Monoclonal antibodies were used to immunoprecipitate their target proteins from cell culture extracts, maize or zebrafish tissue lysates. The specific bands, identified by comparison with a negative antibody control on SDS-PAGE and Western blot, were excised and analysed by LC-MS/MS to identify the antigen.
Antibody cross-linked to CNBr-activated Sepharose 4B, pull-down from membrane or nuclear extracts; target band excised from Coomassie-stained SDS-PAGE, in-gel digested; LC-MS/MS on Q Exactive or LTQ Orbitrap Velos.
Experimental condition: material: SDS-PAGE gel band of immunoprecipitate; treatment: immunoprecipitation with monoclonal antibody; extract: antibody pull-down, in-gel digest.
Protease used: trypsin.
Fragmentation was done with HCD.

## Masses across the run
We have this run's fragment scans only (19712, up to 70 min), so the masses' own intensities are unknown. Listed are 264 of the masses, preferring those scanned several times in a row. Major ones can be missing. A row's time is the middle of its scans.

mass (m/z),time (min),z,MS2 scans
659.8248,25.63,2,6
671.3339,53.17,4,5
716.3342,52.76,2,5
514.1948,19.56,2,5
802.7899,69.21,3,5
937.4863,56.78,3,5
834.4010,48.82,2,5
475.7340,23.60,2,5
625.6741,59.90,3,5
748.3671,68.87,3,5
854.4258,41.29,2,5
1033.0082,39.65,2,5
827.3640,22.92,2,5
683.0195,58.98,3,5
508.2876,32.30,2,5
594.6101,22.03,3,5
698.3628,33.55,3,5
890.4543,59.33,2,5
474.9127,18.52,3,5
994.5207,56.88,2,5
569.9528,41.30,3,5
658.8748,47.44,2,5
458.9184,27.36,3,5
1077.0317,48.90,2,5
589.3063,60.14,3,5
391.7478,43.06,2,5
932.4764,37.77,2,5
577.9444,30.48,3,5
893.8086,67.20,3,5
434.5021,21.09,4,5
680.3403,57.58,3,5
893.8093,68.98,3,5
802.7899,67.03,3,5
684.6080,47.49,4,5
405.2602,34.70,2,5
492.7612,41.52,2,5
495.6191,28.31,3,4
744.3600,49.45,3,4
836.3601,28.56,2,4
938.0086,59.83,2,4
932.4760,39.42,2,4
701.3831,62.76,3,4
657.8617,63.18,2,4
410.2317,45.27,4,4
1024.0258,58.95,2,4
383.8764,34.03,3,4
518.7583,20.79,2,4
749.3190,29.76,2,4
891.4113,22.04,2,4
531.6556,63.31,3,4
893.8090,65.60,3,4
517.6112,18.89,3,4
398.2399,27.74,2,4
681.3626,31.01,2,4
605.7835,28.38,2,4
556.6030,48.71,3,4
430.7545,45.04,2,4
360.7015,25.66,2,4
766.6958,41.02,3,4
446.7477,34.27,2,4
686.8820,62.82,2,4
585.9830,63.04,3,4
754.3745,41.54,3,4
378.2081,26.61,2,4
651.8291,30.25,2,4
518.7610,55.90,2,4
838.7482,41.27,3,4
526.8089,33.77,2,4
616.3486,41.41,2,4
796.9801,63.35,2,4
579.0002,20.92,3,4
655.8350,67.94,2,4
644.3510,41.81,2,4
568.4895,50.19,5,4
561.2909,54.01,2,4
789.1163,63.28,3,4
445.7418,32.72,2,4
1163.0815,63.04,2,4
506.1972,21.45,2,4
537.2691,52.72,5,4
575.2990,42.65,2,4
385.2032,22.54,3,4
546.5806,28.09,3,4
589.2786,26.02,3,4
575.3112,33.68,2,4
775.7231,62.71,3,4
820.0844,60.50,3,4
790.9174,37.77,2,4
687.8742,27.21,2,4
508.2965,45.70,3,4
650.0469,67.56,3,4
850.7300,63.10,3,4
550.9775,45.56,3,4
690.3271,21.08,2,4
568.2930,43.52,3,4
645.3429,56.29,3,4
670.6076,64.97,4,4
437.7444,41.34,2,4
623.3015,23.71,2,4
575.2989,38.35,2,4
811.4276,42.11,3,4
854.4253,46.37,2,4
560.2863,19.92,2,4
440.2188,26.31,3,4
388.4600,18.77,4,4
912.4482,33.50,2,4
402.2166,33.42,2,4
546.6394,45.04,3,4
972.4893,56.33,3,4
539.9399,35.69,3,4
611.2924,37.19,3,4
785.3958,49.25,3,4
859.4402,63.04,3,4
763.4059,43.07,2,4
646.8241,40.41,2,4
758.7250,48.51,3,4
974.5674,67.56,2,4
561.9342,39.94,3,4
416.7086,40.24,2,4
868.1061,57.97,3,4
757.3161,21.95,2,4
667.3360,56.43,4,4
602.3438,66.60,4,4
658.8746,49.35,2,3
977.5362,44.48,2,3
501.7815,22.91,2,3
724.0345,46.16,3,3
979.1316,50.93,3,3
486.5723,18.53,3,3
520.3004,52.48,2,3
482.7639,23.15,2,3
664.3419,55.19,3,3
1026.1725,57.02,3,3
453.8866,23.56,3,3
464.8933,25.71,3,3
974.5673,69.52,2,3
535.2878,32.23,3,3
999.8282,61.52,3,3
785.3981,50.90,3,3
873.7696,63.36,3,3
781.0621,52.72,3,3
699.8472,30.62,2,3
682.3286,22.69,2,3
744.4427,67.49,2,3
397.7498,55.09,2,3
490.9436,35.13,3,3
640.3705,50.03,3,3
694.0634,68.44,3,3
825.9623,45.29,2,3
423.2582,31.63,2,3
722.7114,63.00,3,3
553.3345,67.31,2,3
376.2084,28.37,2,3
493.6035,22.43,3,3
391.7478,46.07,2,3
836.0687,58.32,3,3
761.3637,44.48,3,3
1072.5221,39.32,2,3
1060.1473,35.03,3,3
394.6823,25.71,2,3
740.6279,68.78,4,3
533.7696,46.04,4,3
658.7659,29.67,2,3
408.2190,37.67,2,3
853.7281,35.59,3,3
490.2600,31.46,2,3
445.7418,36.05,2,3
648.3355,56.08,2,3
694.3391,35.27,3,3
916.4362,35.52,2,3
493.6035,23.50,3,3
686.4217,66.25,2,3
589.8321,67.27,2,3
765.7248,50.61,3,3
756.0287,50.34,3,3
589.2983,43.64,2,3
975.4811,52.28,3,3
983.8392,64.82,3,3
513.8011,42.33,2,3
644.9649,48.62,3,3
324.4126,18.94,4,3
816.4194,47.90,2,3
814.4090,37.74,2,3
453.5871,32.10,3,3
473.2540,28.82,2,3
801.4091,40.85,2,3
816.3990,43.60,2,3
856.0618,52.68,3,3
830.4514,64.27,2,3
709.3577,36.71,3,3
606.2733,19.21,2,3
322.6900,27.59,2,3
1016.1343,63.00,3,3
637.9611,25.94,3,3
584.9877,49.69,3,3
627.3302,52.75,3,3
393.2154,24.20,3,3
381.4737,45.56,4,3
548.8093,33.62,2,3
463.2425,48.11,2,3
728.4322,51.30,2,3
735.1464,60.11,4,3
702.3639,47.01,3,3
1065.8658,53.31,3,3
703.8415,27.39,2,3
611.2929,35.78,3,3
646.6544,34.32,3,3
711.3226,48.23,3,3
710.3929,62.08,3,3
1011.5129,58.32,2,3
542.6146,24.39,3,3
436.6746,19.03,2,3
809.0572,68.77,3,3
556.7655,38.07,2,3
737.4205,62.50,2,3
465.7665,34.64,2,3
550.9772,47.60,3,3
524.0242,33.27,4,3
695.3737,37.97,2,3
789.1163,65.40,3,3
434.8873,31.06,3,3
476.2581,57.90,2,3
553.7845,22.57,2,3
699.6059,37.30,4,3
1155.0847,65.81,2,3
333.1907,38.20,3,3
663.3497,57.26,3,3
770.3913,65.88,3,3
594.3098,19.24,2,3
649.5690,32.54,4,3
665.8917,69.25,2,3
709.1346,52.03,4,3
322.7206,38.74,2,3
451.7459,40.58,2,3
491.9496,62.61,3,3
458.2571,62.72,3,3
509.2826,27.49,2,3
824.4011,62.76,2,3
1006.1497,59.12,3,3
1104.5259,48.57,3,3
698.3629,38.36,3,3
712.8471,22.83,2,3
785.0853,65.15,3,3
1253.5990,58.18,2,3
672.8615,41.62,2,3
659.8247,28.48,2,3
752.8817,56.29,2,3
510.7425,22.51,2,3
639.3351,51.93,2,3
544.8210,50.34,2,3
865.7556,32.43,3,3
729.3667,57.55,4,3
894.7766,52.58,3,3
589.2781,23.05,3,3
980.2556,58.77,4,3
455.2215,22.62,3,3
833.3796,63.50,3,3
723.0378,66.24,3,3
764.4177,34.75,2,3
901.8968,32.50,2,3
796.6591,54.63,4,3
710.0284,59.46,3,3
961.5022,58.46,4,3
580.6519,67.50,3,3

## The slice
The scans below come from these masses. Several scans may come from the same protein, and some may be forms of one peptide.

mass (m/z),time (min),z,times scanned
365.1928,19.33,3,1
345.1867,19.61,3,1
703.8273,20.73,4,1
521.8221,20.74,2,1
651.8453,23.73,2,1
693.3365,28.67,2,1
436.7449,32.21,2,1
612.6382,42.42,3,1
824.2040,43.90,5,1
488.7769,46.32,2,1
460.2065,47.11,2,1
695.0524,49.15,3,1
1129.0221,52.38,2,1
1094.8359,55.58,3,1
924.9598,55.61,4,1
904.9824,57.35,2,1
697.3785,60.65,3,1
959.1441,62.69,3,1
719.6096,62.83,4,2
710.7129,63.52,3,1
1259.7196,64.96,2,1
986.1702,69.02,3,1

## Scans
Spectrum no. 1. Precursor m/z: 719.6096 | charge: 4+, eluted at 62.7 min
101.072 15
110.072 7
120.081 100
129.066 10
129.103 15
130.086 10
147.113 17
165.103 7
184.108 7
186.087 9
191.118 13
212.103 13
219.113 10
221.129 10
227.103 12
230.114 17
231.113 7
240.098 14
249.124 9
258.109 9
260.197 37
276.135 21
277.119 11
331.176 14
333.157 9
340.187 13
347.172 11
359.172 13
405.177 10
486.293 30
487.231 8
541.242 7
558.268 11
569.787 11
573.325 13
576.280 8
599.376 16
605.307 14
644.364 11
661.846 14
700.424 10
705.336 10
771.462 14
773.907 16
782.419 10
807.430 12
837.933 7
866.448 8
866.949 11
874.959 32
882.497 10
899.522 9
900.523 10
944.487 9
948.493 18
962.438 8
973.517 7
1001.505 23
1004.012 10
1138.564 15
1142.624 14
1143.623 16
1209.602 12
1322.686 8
Annotated peaks: 147.113 y1+, 260.197 y2+, 486.293 y4+, 573.325 y5+, 644.364 y6+, 807.430 y7+, 944.487 y8+, 1001.505 y9+, 1138.564 y10+, 569.787 y10++, 1209.602 y11+, 605.307 y11++, 1322.686 y12+, 661.846 y12++, 782.419 y14++, 874.959 y16++, 948.493 y17++, 129.066 b2+, 230.114 b3+, 576.280 b6+, 129.103 y1-H2O+, 130.086 y1-NH3+, 773.907 y14-NH3++, 837.933 y15-NH3++, 866.448 y16-NH3++, 1004.012 y18-NH3++, 212.103 b3-H2O+, 359.172 b4-H2O+, 487.231 b5-H2O+, 558.268 b6-H2O+, 705.336 b7-H2O+, 962.438 b9-H2O+, 101.072 a2+, 186.087 GQ internal, 191.118 AF-CO internal, 219.113 AF internal, 221.129 TF-CO internal, 227.103 PE internal, 231.113 TF-H2O internal, 240.098 EQ-H2O internal, 249.124 TF internal, 258.109 EQ internal, 276.135 FQ internal, 277.119 FE internal, 333.157 QFG internal, 340.187 PEI internal, 347.172 FQA internal, 405.177 FEQ internal, 110.072 immonium H, 120.081 immonium F, 866.949 y16-NH3++ M+1
Shortlist:
* AGTFQAFEQFGQQLLAHGHYASPEIK, probability 99%
Source protein: Spectrin alpha chain, non-erythrocytic 1 (SPTAN1, Q13813, Homo sapiens)

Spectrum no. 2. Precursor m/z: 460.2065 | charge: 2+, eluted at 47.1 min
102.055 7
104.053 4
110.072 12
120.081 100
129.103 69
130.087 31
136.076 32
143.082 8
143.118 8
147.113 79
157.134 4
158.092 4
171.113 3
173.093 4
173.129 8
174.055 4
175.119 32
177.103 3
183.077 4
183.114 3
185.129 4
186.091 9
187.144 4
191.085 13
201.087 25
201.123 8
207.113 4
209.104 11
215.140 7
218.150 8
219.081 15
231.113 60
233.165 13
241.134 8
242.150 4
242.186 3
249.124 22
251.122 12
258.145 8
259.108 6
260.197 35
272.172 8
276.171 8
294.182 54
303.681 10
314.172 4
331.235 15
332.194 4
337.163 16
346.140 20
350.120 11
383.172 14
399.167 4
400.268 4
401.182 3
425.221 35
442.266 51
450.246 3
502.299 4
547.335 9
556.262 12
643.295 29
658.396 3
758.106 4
Annotated peaks: 147.113 y1+, 294.182 y2+, 425.221 y3+, 556.262 y4+, 643.295 y5+, 129.103 y1-H2O+, 130.087 y1-NH3+, 276.171 y2-H2O+, 259.108 b2-H2O+, 346.140 b3-H2O+, 102.055 a1+, 249.124 a2+, 350.120 SMM internal, 104.053 immonium M, 120.081 immonium F
Shortlist:
* EFSMMFK, probability 95%
Source protein: Spectrin alpha chain, non-erythrocytic 1 (SPTAN1, Q13813, Homo sapiens)

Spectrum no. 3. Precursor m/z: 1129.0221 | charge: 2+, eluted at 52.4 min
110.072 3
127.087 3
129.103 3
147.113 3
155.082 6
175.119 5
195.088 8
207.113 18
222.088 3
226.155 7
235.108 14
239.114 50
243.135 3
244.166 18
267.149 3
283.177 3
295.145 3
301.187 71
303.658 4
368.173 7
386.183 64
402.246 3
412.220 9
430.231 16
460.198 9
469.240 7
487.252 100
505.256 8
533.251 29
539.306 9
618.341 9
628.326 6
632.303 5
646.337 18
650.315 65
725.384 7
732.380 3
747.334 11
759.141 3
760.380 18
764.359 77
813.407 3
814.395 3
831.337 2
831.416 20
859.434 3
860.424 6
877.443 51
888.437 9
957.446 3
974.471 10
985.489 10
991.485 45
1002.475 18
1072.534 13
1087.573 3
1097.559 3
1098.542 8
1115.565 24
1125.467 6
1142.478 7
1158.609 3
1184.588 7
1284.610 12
Annotated peaks: -
Shortlist: no peptide assigned

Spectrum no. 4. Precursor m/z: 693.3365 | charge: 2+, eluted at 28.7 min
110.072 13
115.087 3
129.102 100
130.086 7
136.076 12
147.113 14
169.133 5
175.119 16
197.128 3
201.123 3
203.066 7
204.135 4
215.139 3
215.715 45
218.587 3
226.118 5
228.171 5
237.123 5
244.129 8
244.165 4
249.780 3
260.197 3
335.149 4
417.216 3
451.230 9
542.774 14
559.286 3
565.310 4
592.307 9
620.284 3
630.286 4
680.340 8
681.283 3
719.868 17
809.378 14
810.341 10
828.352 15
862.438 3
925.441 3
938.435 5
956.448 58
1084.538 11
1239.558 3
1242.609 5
Annotated peaks: 147.113 y1+, 565.310 y4+, 680.340 y5+, 809.378 y6+, 956.448 y7+, 1084.538 y8+, 542.774 y8++, 592.307 y9++, 203.066 b2+, 1239.558 b10+, 620.284 b10++, 129.102 y1-H2O+, 130.086 y1-NH3+, 244.129 y2-H2O+, 938.435 y7-H2O+, 559.286 b5-H2O+
Shortlist:
* SDVKFEDRFDK, probability 99%
Source protein: Transmembrane 9 superfamily member 3 (TM9SF3, Q9HD45, Homo sapiens)

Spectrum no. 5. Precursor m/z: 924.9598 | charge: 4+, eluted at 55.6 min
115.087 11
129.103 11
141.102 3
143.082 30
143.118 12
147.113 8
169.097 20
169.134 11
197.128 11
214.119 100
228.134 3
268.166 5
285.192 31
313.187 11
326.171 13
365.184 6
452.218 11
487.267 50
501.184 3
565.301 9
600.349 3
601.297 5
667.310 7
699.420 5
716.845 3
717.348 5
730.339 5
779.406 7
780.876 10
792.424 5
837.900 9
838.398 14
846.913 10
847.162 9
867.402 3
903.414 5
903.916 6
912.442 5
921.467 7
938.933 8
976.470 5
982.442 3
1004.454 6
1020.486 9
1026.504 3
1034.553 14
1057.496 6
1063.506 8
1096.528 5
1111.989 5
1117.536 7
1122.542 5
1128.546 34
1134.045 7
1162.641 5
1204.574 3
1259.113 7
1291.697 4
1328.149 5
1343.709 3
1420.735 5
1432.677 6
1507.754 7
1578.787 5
Annotated peaks: -
Shortlist: none found

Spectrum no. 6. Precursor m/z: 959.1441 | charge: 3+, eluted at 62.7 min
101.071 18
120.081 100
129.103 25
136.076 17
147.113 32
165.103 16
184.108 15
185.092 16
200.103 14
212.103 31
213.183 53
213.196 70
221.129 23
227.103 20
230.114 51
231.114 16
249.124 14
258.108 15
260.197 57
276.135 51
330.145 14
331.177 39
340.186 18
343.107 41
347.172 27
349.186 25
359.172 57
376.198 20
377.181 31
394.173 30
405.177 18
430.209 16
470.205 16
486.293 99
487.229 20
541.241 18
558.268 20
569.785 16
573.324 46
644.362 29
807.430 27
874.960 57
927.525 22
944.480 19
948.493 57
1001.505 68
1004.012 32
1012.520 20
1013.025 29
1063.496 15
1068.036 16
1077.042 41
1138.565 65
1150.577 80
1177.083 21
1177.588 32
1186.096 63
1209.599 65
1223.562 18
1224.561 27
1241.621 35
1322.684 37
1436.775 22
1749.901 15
The same neutral mass as scan 1, in a different charge state and at about the same time. Shared peaks include that scan's y8+, y9+, y10+, y10++, y11+, y12+, y16++ and y17++.
Annotated peaks: 147.113 y1+, 260.197 y2+, 486.293 y4+, 573.324 y5+, 644.362 y6+, 807.430 y7+, 944.480 y8+, 1001.505 y9+, 1138.565 y10+, 569.785 y10++, 1209.599 y11+, 1322.684 y12+, 874.960 y16++, 948.493 y17++, 1012.520 y18++, 1077.042 y19++, 1150.577 y20++, 1186.096 y21++, 230.114 b3+, 377.181 b4+, 129.103 y1-H2O+, 1004.012 y18-NH3++, 1068.036 y19-H2O++, 1177.083 y21-H2O++, 1177.588 y21-NH3++, 1241.621 y22-NH3++, 212.103 b3-H2O+, 359.172 b4-H2O+, 487.229 b5-H2O+, 558.268 b6-H2O+, 101.071 a2+, 349.186 a4+, 185.092 SP internal, 200.103 QA internal, 221.129 TF-CO internal, 227.103 PE internal, 231.114 TF-H2O internal, 249.124 TF internal, 258.108 EQ internal, 276.135 FQ internal, 340.186 PEI internal, 347.172 FQA internal, 405.177 FEQ internal, 120.081 immonium F, 136.076 immonium Y, 1013.025 y18++ M+1
Shortlist:
* AGTFQAFEQFGQQLLAHGHYASPEIK, probability 99%
Source protein: Spectrin alpha chain, non-erythrocytic 1 (SPTAN1, Q13813, Homo sapiens)

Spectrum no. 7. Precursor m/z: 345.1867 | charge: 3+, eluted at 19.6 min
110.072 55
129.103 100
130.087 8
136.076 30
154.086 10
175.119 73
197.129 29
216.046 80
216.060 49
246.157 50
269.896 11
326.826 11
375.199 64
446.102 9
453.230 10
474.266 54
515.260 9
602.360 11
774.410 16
Annotated peaks: 175.119 y1+, 246.157 y2+, 375.199 y3+, 474.266 y4+, 602.360 y5+, 774.410 y7+, 453.230 y8++
Shortlist:
* KMGDKVEAR, probability 99%
Source protein: Pyruvate carboxylase, mitochondrial (PC, P11498, Homo sapiens)

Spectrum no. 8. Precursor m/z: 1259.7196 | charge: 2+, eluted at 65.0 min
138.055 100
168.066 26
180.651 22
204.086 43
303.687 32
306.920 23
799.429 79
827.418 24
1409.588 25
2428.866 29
Annotated peaks: -
Shortlist: unidentified

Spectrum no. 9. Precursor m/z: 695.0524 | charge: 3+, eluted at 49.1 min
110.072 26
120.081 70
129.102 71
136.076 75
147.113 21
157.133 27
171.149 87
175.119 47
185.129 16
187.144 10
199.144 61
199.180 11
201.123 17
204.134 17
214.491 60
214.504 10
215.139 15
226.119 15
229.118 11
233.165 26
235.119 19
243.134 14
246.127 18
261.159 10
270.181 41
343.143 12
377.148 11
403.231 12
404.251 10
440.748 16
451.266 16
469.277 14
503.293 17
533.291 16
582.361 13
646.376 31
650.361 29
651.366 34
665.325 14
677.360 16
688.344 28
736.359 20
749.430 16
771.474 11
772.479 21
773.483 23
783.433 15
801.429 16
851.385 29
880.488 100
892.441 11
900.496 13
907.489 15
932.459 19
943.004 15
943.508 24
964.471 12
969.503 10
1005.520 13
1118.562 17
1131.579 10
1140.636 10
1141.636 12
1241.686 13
Annotated peaks: 147.113 y1+, 204.134 y2+, 404.251 y4+, 533.291 y5+, 646.376 y6+, 783.433 y7+, 880.488 y8+, 440.748 y8++, 1140.636 y10+, 1241.686 y11+, 907.489 y16++, 943.004 y17++, 199.144 b2+, 270.181 b3+, 943.508 b9+, 129.102 y1-H2O+, 171.149 a2+, 677.360 PHLESL internal, 110.072 immonium H, 120.081 immonium F, 1141.636 y10+ M+1
Shortlist:
* VVALESDKTFIPHLESLGK, probability 99%
Source protein: Dimethyladenosine transferase 2, mitochondrial (TFB2M, Q9H5Q4, Homo sapiens)

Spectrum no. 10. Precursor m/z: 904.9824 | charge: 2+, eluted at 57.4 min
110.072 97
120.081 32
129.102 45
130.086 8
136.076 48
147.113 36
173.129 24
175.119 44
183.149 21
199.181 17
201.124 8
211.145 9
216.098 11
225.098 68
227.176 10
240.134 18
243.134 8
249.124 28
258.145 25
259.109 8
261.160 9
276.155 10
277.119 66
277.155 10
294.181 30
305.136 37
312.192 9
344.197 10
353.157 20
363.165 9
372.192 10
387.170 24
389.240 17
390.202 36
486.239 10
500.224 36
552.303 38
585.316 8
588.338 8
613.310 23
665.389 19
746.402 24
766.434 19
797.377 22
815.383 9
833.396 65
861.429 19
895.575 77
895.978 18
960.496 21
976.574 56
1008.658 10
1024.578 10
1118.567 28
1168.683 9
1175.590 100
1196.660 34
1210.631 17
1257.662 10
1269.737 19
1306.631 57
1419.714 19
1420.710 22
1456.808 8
Annotated peaks: 147.113 y1+, 276.155 y2+, 389.240 y3+, 552.303 y4+, 665.389 y5+, 766.434 y6+, 976.574 y8+, 1196.660 y10+, 1456.808 y12+, 225.098 b2+, 353.157 b3+, 500.224 b4+, 613.310 b5+, 833.396 b7+, 1257.662 b11+, 129.102 y1-H2O+, 130.086 y1-NH3+, 258.145 y2-H2O+, 815.383 b7-H2O+, 585.316 a5+, 895.978 precursor-H2O++, 183.149 PI-CO internal, 211.145 PI internal, 216.098 SQ internal, 243.134 IE internal, 261.160 FI internal, 277.155 LY internal, 294.181 PIT-H2O internal, 312.192 PIT internal, 363.165 SQF internal, 588.338 PITLY internal, 110.072 immonium H, 120.081 immonium F, 136.076 immonium Y
Shortlist:
* HSQFIGYPITLYIEK, probability 35%
* HSQFIGYPITLYLEK, probability 30%
* HSQFLGYPITLYLEK, probability 30%
Source protein: Heat shock protein HSP 90-beta (HSP90AB1, P08238, Homo sapiens) (or a close relative)

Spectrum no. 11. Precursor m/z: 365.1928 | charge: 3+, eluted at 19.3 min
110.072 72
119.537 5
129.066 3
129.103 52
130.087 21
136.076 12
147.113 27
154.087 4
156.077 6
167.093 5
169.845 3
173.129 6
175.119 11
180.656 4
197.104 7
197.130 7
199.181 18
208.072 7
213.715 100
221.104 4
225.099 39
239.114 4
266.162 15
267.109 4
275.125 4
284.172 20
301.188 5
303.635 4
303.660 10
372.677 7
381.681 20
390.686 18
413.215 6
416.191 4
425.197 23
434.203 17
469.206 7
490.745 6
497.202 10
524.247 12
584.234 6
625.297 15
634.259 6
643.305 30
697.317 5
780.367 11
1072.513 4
Annotated peaks: 147.113 y1+, 284.172 y2+, 413.215 y3+, 643.305 y5+, 780.367 y6+, 390.686 y6++, 434.203 y7++, 490.745 y8++, 129.103 y1-H2O+, 130.087 y1-NH3+, 266.162 y2-H2O+, 524.247 y4-H2O+, 625.297 y5-H2O+, 381.681 y6-H2O++, 425.197 y7-H2O++, 199.181 a2+, 197.104 SH-CO internal, 221.104 HT-H2O internal, 225.099 SH internal, 239.114 HT internal, 267.109 EH internal, 497.202 HTEE internal, 110.072 immonium H
Shortlist:
* ILSHTEEHK, probability 99%
Source protein: Very-long-chain (3R)-3-hydroxyacyl-CoA dehydratase 2 (HACD2, Q6Y1H2, Homo sapiens)

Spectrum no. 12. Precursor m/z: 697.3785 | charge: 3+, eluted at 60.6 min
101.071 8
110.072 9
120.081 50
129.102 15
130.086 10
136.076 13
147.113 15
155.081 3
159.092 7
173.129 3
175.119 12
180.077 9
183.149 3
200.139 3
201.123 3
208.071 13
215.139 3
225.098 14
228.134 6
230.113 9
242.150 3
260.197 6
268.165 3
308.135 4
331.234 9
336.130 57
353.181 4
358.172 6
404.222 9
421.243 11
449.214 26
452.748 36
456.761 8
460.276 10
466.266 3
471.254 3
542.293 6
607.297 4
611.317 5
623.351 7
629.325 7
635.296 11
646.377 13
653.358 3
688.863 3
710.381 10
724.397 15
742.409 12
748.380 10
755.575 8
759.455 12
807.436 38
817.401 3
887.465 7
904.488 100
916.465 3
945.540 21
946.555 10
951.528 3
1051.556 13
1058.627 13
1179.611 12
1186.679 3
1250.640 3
Annotated peaks: -
Shortlist: unidentified

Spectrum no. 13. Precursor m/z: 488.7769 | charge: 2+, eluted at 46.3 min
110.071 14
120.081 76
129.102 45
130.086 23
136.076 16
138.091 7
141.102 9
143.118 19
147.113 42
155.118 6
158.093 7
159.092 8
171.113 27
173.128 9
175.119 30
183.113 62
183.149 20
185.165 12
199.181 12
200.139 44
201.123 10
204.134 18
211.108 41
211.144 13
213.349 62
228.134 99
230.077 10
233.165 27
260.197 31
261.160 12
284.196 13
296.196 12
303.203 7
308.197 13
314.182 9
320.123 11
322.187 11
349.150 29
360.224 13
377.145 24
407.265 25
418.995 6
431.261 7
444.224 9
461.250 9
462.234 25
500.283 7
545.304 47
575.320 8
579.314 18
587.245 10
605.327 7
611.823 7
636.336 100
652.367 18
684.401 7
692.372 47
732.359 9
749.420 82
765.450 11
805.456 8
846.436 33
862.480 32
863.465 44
Annotated peaks: 147.113 y1+, 260.197 y2+, 407.265 y3+, 579.314 y5+, 636.336 y6+, 749.420 y7+, 863.465 y8+, 228.134 b2+, 129.102 y1-H2O+, 130.086 y1-NH3+, 846.436 y8-NH3+, 211.108 b2-NH3+, 200.139 a2+, 143.118 LG-CO internal, 171.113 LG internal, 230.077 GGD internal, 233.165 FI-CO internal, 261.160 FI internal, 320.123 GDF internal, 377.145 GGDF internal, 120.081 immonium F
Shortlist:
* LNLGGDFIK, probability 99%
Source protein: Protein YIPF4 (YIPF4, Q9BSR8, Homo sapiens)

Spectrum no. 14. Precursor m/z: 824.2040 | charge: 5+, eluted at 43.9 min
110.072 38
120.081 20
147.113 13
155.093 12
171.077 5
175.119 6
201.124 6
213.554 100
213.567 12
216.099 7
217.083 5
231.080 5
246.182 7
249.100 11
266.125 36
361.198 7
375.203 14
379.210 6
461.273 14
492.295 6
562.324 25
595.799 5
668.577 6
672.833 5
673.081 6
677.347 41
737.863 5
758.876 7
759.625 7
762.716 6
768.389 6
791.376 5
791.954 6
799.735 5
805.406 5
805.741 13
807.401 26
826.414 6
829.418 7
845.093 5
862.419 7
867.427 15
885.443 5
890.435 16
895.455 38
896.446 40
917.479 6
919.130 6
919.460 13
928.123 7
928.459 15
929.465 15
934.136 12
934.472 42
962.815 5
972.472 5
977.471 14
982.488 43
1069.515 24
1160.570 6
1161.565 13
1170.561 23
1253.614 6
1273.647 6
Annotated peaks: 147.113 y1+, 246.182 y2+, 461.273 y4+, 562.324 y5+, 677.347 y6+, 895.455 y8+, 982.488 y9+, 1069.515 y10+, 1170.561 y11+, 266.125 b2+, 379.210 b3+, 492.295 b4+, 807.401 b7+, 672.833 b12++, 762.716 b20+++, 805.406 b21+++, 867.427 b23+++, 896.446 b24+++, 934.136 b25+++, 249.100 b2-NH3+, 361.198 b3-H2O+, 201.124 IS internal, 216.099 SQ internal, 217.083 DT internal, 110.072 immonium H, 120.081 immonium F
Shortlist:
* HQLLEADISAHEDRLKDLNSQADSLM(+15.99)TSSAFDTSQVK, probability 99%
Source protein: Spectrin alpha chain, non-erythrocytic 1 (SPTAN1, Q13813, Homo sapiens)
Likely interfering peptide: NFILDQTNVSAAAQR (2+, m/z 824.43): 175.119 y1+, 375.203 b3+, 917.479 y9+, 1160.570 y11+, 1273.647 y12+

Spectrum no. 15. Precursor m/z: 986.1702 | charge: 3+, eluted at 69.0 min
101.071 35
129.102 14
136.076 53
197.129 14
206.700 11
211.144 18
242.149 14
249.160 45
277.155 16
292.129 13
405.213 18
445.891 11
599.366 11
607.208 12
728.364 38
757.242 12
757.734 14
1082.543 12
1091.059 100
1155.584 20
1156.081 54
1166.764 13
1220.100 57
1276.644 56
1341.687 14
Annotated peaks: 728.364 y12++, 1091.059 y19++, 1155.584 y20++, 1220.100 y21++, 1276.644 y22++, 277.155 b2+, 405.213 b3+, 1082.543 y19-NH3++, 249.160 a2+, 211.144 PL internal, 242.149 QL internal, 292.129 YQ internal, 101.071 immonium Q, 136.076 immonium Y, 1156.081 y20++ M+1
Shortlist:
* LYQLEEPLSSILDRDDIFVYEVSGR, probability 90%
Source protein: Ubiquitin carboxyl-terminal hydrolase 11 (USP11, P51784, Homo sapiens)

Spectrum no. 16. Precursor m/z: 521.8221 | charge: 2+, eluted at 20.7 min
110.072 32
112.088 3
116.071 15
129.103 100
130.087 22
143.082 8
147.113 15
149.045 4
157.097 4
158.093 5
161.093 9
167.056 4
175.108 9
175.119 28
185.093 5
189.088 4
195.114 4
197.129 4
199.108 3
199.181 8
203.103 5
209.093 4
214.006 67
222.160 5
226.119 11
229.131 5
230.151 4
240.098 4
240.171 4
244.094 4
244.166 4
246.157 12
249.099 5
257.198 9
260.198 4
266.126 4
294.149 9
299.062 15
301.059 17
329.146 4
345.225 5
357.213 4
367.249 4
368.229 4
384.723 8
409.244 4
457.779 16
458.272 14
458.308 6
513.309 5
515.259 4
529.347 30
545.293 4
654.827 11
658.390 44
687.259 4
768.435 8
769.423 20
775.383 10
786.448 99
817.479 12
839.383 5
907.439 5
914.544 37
Annotated peaks: 175.119 y1+, 246.157 y2+, 345.225 y3+, 458.308 y4+, 529.347 y5+, 658.390 y6+, 786.448 y7+, 914.544 y8+, 457.779 y8++, 257.198 b2+, 158.093 y1-NH3+, 229.131 y2-NH3+, 768.435 y7-H2O+, 769.423 y7-NH3+, 384.723 y7-H2O++, 240.171 b2-NH3+, 367.249 b3-H2O+, 368.229 b3-NH3+, 513.309 precursor-NH3++, 329.146 QEA internal, 112.088 immonium R-NH3
Shortlist:
* KKQEALVAR, probability 99%
Source protein: Spectrin alpha chain, non-erythrocytic 1 (SPTAN1, Q13813, Homo sapiens)

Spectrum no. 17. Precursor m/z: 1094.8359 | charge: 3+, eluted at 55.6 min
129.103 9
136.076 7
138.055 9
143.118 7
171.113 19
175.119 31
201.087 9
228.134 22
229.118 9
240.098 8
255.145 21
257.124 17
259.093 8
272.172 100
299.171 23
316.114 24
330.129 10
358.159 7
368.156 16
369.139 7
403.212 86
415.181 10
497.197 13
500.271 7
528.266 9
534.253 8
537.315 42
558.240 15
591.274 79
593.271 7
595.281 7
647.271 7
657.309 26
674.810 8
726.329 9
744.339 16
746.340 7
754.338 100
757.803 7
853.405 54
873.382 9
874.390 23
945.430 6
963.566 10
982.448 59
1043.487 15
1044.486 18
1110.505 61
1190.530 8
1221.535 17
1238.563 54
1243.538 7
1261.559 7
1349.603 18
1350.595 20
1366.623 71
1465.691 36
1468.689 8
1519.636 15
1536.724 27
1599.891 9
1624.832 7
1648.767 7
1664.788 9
Annotated peaks: 175.119 y1+, 272.172 y2+, 403.212 y3+, 534.253 y4+, 591.274 y5+, 754.338 y6+, 853.405 y7+, 982.448 y8+, 1110.505 y9+, 1238.563 y10+, 1366.623 y11+, 1465.691 y12+, 1536.724 y13+, 1664.788 y14+, 171.113 b2+, 415.181 b4+, 528.266 b5+, 657.309 b6+, 744.339 b7+, 873.382 b8+, 1043.487 b10+, 1190.530 b11+, 1261.559 b12+, 1519.636 b14+, 255.145 y2-NH3+, 1221.535 y10-NH3+, 1349.603 y11-NH3+, 674.810 y11-H2O++, 726.329 b7-H2O+, 143.118 a2+, 500.271 a5+, 201.087 AE internal, 228.134 VQ internal, 229.118 DL internal, 257.124 QQ internal, 259.093 EE internal, 299.171 VQA internal, 316.114 AED internal, 330.129 AEE internal, 358.159 EDL internal, 136.076 immonium Y, 1044.486 b10+ M+1, 1350.595 y11-NH3+ M+1
Shortlist:
* VAEDLESEGLM(+15.99)AEEVQAVQQQEVYGMMPR, probability 99%
Source protein: Spectrin alpha chain, non-erythrocytic 1 (SPTAN1, Q13813, Homo sapiens)

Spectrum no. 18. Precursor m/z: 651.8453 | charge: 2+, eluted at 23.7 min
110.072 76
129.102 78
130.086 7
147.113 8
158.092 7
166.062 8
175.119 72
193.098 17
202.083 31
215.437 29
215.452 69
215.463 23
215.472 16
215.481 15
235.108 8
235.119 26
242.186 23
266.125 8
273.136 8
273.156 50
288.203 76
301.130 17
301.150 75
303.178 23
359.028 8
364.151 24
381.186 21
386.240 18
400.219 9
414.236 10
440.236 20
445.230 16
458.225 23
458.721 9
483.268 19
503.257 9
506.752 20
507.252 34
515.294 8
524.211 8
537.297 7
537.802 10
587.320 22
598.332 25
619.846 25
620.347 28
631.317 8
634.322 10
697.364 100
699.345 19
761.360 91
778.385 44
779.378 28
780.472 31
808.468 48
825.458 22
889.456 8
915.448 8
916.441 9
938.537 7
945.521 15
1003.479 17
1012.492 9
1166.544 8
Annotated peaks: 175.119 y1+, 761.360 y7+, 381.186 y7++, 889.456 y8+, 445.230 y8++, 202.083 b3+, 301.150 b4+, 414.236 b5+, 158.092 y1-NH3+, 503.257 y5-CH4SO+, 697.364 y7-CH4SO+, 825.458 y8-CH4SO+, 938.537 y9-CH4SO+, 273.156 a4+, 386.240 a5+, 619.846 precursor-CH4SO++, 620.347 precursor-CH4SO++ M+1
Shortlist:
* SGGVIKPPAM(+15.99)SSR, probability 90%
Source protein: Dimethyladenosine transferase 2, mitochondrial (TFB2M, Q9H5Q4, Homo sapiens)

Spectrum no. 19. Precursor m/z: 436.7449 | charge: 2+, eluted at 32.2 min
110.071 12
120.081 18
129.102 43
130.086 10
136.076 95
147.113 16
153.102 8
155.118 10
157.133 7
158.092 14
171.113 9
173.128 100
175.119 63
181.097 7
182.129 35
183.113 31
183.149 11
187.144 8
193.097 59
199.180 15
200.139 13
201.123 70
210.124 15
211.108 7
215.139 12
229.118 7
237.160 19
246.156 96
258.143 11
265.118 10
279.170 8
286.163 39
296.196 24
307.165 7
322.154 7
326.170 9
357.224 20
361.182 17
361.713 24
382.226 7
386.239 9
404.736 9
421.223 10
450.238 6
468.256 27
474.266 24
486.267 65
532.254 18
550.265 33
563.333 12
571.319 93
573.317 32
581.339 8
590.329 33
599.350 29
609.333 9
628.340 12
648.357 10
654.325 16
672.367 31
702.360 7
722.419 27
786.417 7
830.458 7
Annotated peaks: 175.119 y1+, 246.156 y2+, 361.182 y3+, 474.266 y4+, 571.319 y5+, 286.163 y5++, 672.367 y6+, 201.123 b2+, 158.092 y1-NH3+, 183.113 b2-H2O+, 173.128 a2+, 326.170 PLD internal
Shortlist:
* SLTPLDAR, probability 99%
Source protein: Dimethyladenosine transferase 2, mitochondrial (TFB2M, Q9H5Q4, Homo sapiens)

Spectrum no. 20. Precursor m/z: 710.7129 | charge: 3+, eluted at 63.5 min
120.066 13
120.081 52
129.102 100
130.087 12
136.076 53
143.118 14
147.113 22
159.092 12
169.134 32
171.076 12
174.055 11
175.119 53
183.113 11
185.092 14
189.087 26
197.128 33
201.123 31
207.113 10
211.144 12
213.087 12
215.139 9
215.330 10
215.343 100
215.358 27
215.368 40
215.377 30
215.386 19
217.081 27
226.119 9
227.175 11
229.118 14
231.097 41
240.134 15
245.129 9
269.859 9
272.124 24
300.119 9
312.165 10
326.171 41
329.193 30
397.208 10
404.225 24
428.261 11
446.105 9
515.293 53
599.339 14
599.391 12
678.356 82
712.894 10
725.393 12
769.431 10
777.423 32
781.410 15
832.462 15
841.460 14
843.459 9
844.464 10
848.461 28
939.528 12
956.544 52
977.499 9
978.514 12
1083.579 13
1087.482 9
Annotated peaks: -
Shortlist: unidentified

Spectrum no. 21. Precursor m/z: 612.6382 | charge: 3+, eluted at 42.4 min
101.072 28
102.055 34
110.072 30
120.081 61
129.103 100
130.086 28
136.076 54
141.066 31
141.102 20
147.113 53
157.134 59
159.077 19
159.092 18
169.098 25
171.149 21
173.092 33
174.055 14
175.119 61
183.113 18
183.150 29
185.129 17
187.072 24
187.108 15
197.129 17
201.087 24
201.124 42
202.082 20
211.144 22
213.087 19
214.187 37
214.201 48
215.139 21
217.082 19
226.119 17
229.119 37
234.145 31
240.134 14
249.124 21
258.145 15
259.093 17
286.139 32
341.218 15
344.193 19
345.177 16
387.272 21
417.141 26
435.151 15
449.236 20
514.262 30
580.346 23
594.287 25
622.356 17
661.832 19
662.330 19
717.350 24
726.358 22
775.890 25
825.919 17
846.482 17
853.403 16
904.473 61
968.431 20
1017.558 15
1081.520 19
Annotated peaks: 147.113 y1+, 904.473 y8+, 1017.558 y9+, 661.832 y11++, 726.358 y12++, 775.890 y13++, 187.072 b2+, 286.139 b3+, 129.103 y1-H2O+, 130.086 y1-NH3+, 717.350 y12-H2O++, 159.077 a2+, 258.145 a3+, 417.141 ESW(+31.99)-H2O internal, 435.151 ESW(+31.99) internal, 102.055 immonium E, 159.092 immonium W, 662.330 y11++ M+1
Shortlist:
* ADVVESW(+31.99)IGEKENSLK, probability 40%
Source protein: Spectrin alpha chain, non-erythrocytic 1 (SPTAN1, Q13813, Homo sapiens), if the peptide is right

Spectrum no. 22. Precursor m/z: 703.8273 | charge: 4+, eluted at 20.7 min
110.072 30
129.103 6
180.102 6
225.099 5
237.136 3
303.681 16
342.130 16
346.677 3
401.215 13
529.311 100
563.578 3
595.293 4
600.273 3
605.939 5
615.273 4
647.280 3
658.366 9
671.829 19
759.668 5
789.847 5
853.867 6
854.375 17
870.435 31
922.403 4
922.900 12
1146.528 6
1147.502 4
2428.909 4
Annotated peaks: 529.311 y4+, 870.435 y7+, 225.099 b2+, 595.293 b5+, 346.677 b6++, 789.847 b14++, 853.867 b15++, 922.403 b16++, 615.273 b16+++, 129.103 y1-H2O+, 237.136 HV internal, 342.130 PED internal, 110.072 immonium H
Shortlist:
* HSNQKPSETSTDEHQHVPEDPREK, probability 90%
Source protein: CWF19-like protein 2 (CWF19L2, Q2TBE0, Homo sapiens)

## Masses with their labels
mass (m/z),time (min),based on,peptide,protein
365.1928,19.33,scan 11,ILSHTEEHK,HACD2
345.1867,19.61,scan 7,KMGDKVEAR,PC
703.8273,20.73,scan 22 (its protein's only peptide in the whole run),HSNQKPSETSTDEHQHVPEDPREK,CWF19L2 (rests on one peptide)
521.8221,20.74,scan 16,KKQEALVAR,SPTAN1
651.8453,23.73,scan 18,SGGVIKPPAM(+15.99)SSR,TFB2M
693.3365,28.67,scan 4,SDVKFEDRFDK,TM9SF3
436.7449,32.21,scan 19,SLTPLDAR,TFB2M
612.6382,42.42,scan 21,ADVVESW(+31.99)IGEKENSLK (only a guess),"SPTAN1, if the peptide is right"
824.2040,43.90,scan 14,HQLLEADISAHEDRLKDLNSQADSLM(+15.99)TSSAFDTSQVK,SPTAN1
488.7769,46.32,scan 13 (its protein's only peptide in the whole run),LNLGGDFIK,YIPF4 (rests on one peptide)
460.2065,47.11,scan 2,EFSMMFK,SPTAN1
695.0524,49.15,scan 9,VVALESDKTFIPHLESLGK,TFB2M
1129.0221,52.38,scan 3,unassigned,-
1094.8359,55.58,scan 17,VAEDLESEGLM(+15.99)AEEVQAVQQQEVYGMMPR,SPTAN1
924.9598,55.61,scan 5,unassigned,-
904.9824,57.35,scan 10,HSQFIGYPITLYIEK (I or L uncertain),HSP90AB1 (or a close relative)
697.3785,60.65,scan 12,unassigned,-
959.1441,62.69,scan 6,AGTFQAFEQFGQQLLAHGHYASPEIK,SPTAN1
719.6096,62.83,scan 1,AGTFQAFEQFGQQLLAHGHYASPEIK,SPTAN1
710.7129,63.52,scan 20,unassigned,-
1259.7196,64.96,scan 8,unassigned,-
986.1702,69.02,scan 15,LYQLEEPLSSILDRDDIFVYEVSGR,USP11

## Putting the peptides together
- Scans 1, 2, 6, 14, 16 and 17: 5 peptides of Spectrin alpha chain, non-erythrocytic 1 (SPTAN1, Q13813, Homo sapiens). These scans cover residues 757-765, 1153-1181, 1392-1417, 1700-1736 and 2327-2333 of its 2472 residues. Scan 21 may belong here too.
- Scans 9, 18 and 19: 3 peptides of Dimethyladenosine transferase 2, mitochondrial (TFB2M, Q9H5Q4, Homo sapiens). These scans cover residues 120-138, 158-170 and 341-348 of its 396 residues.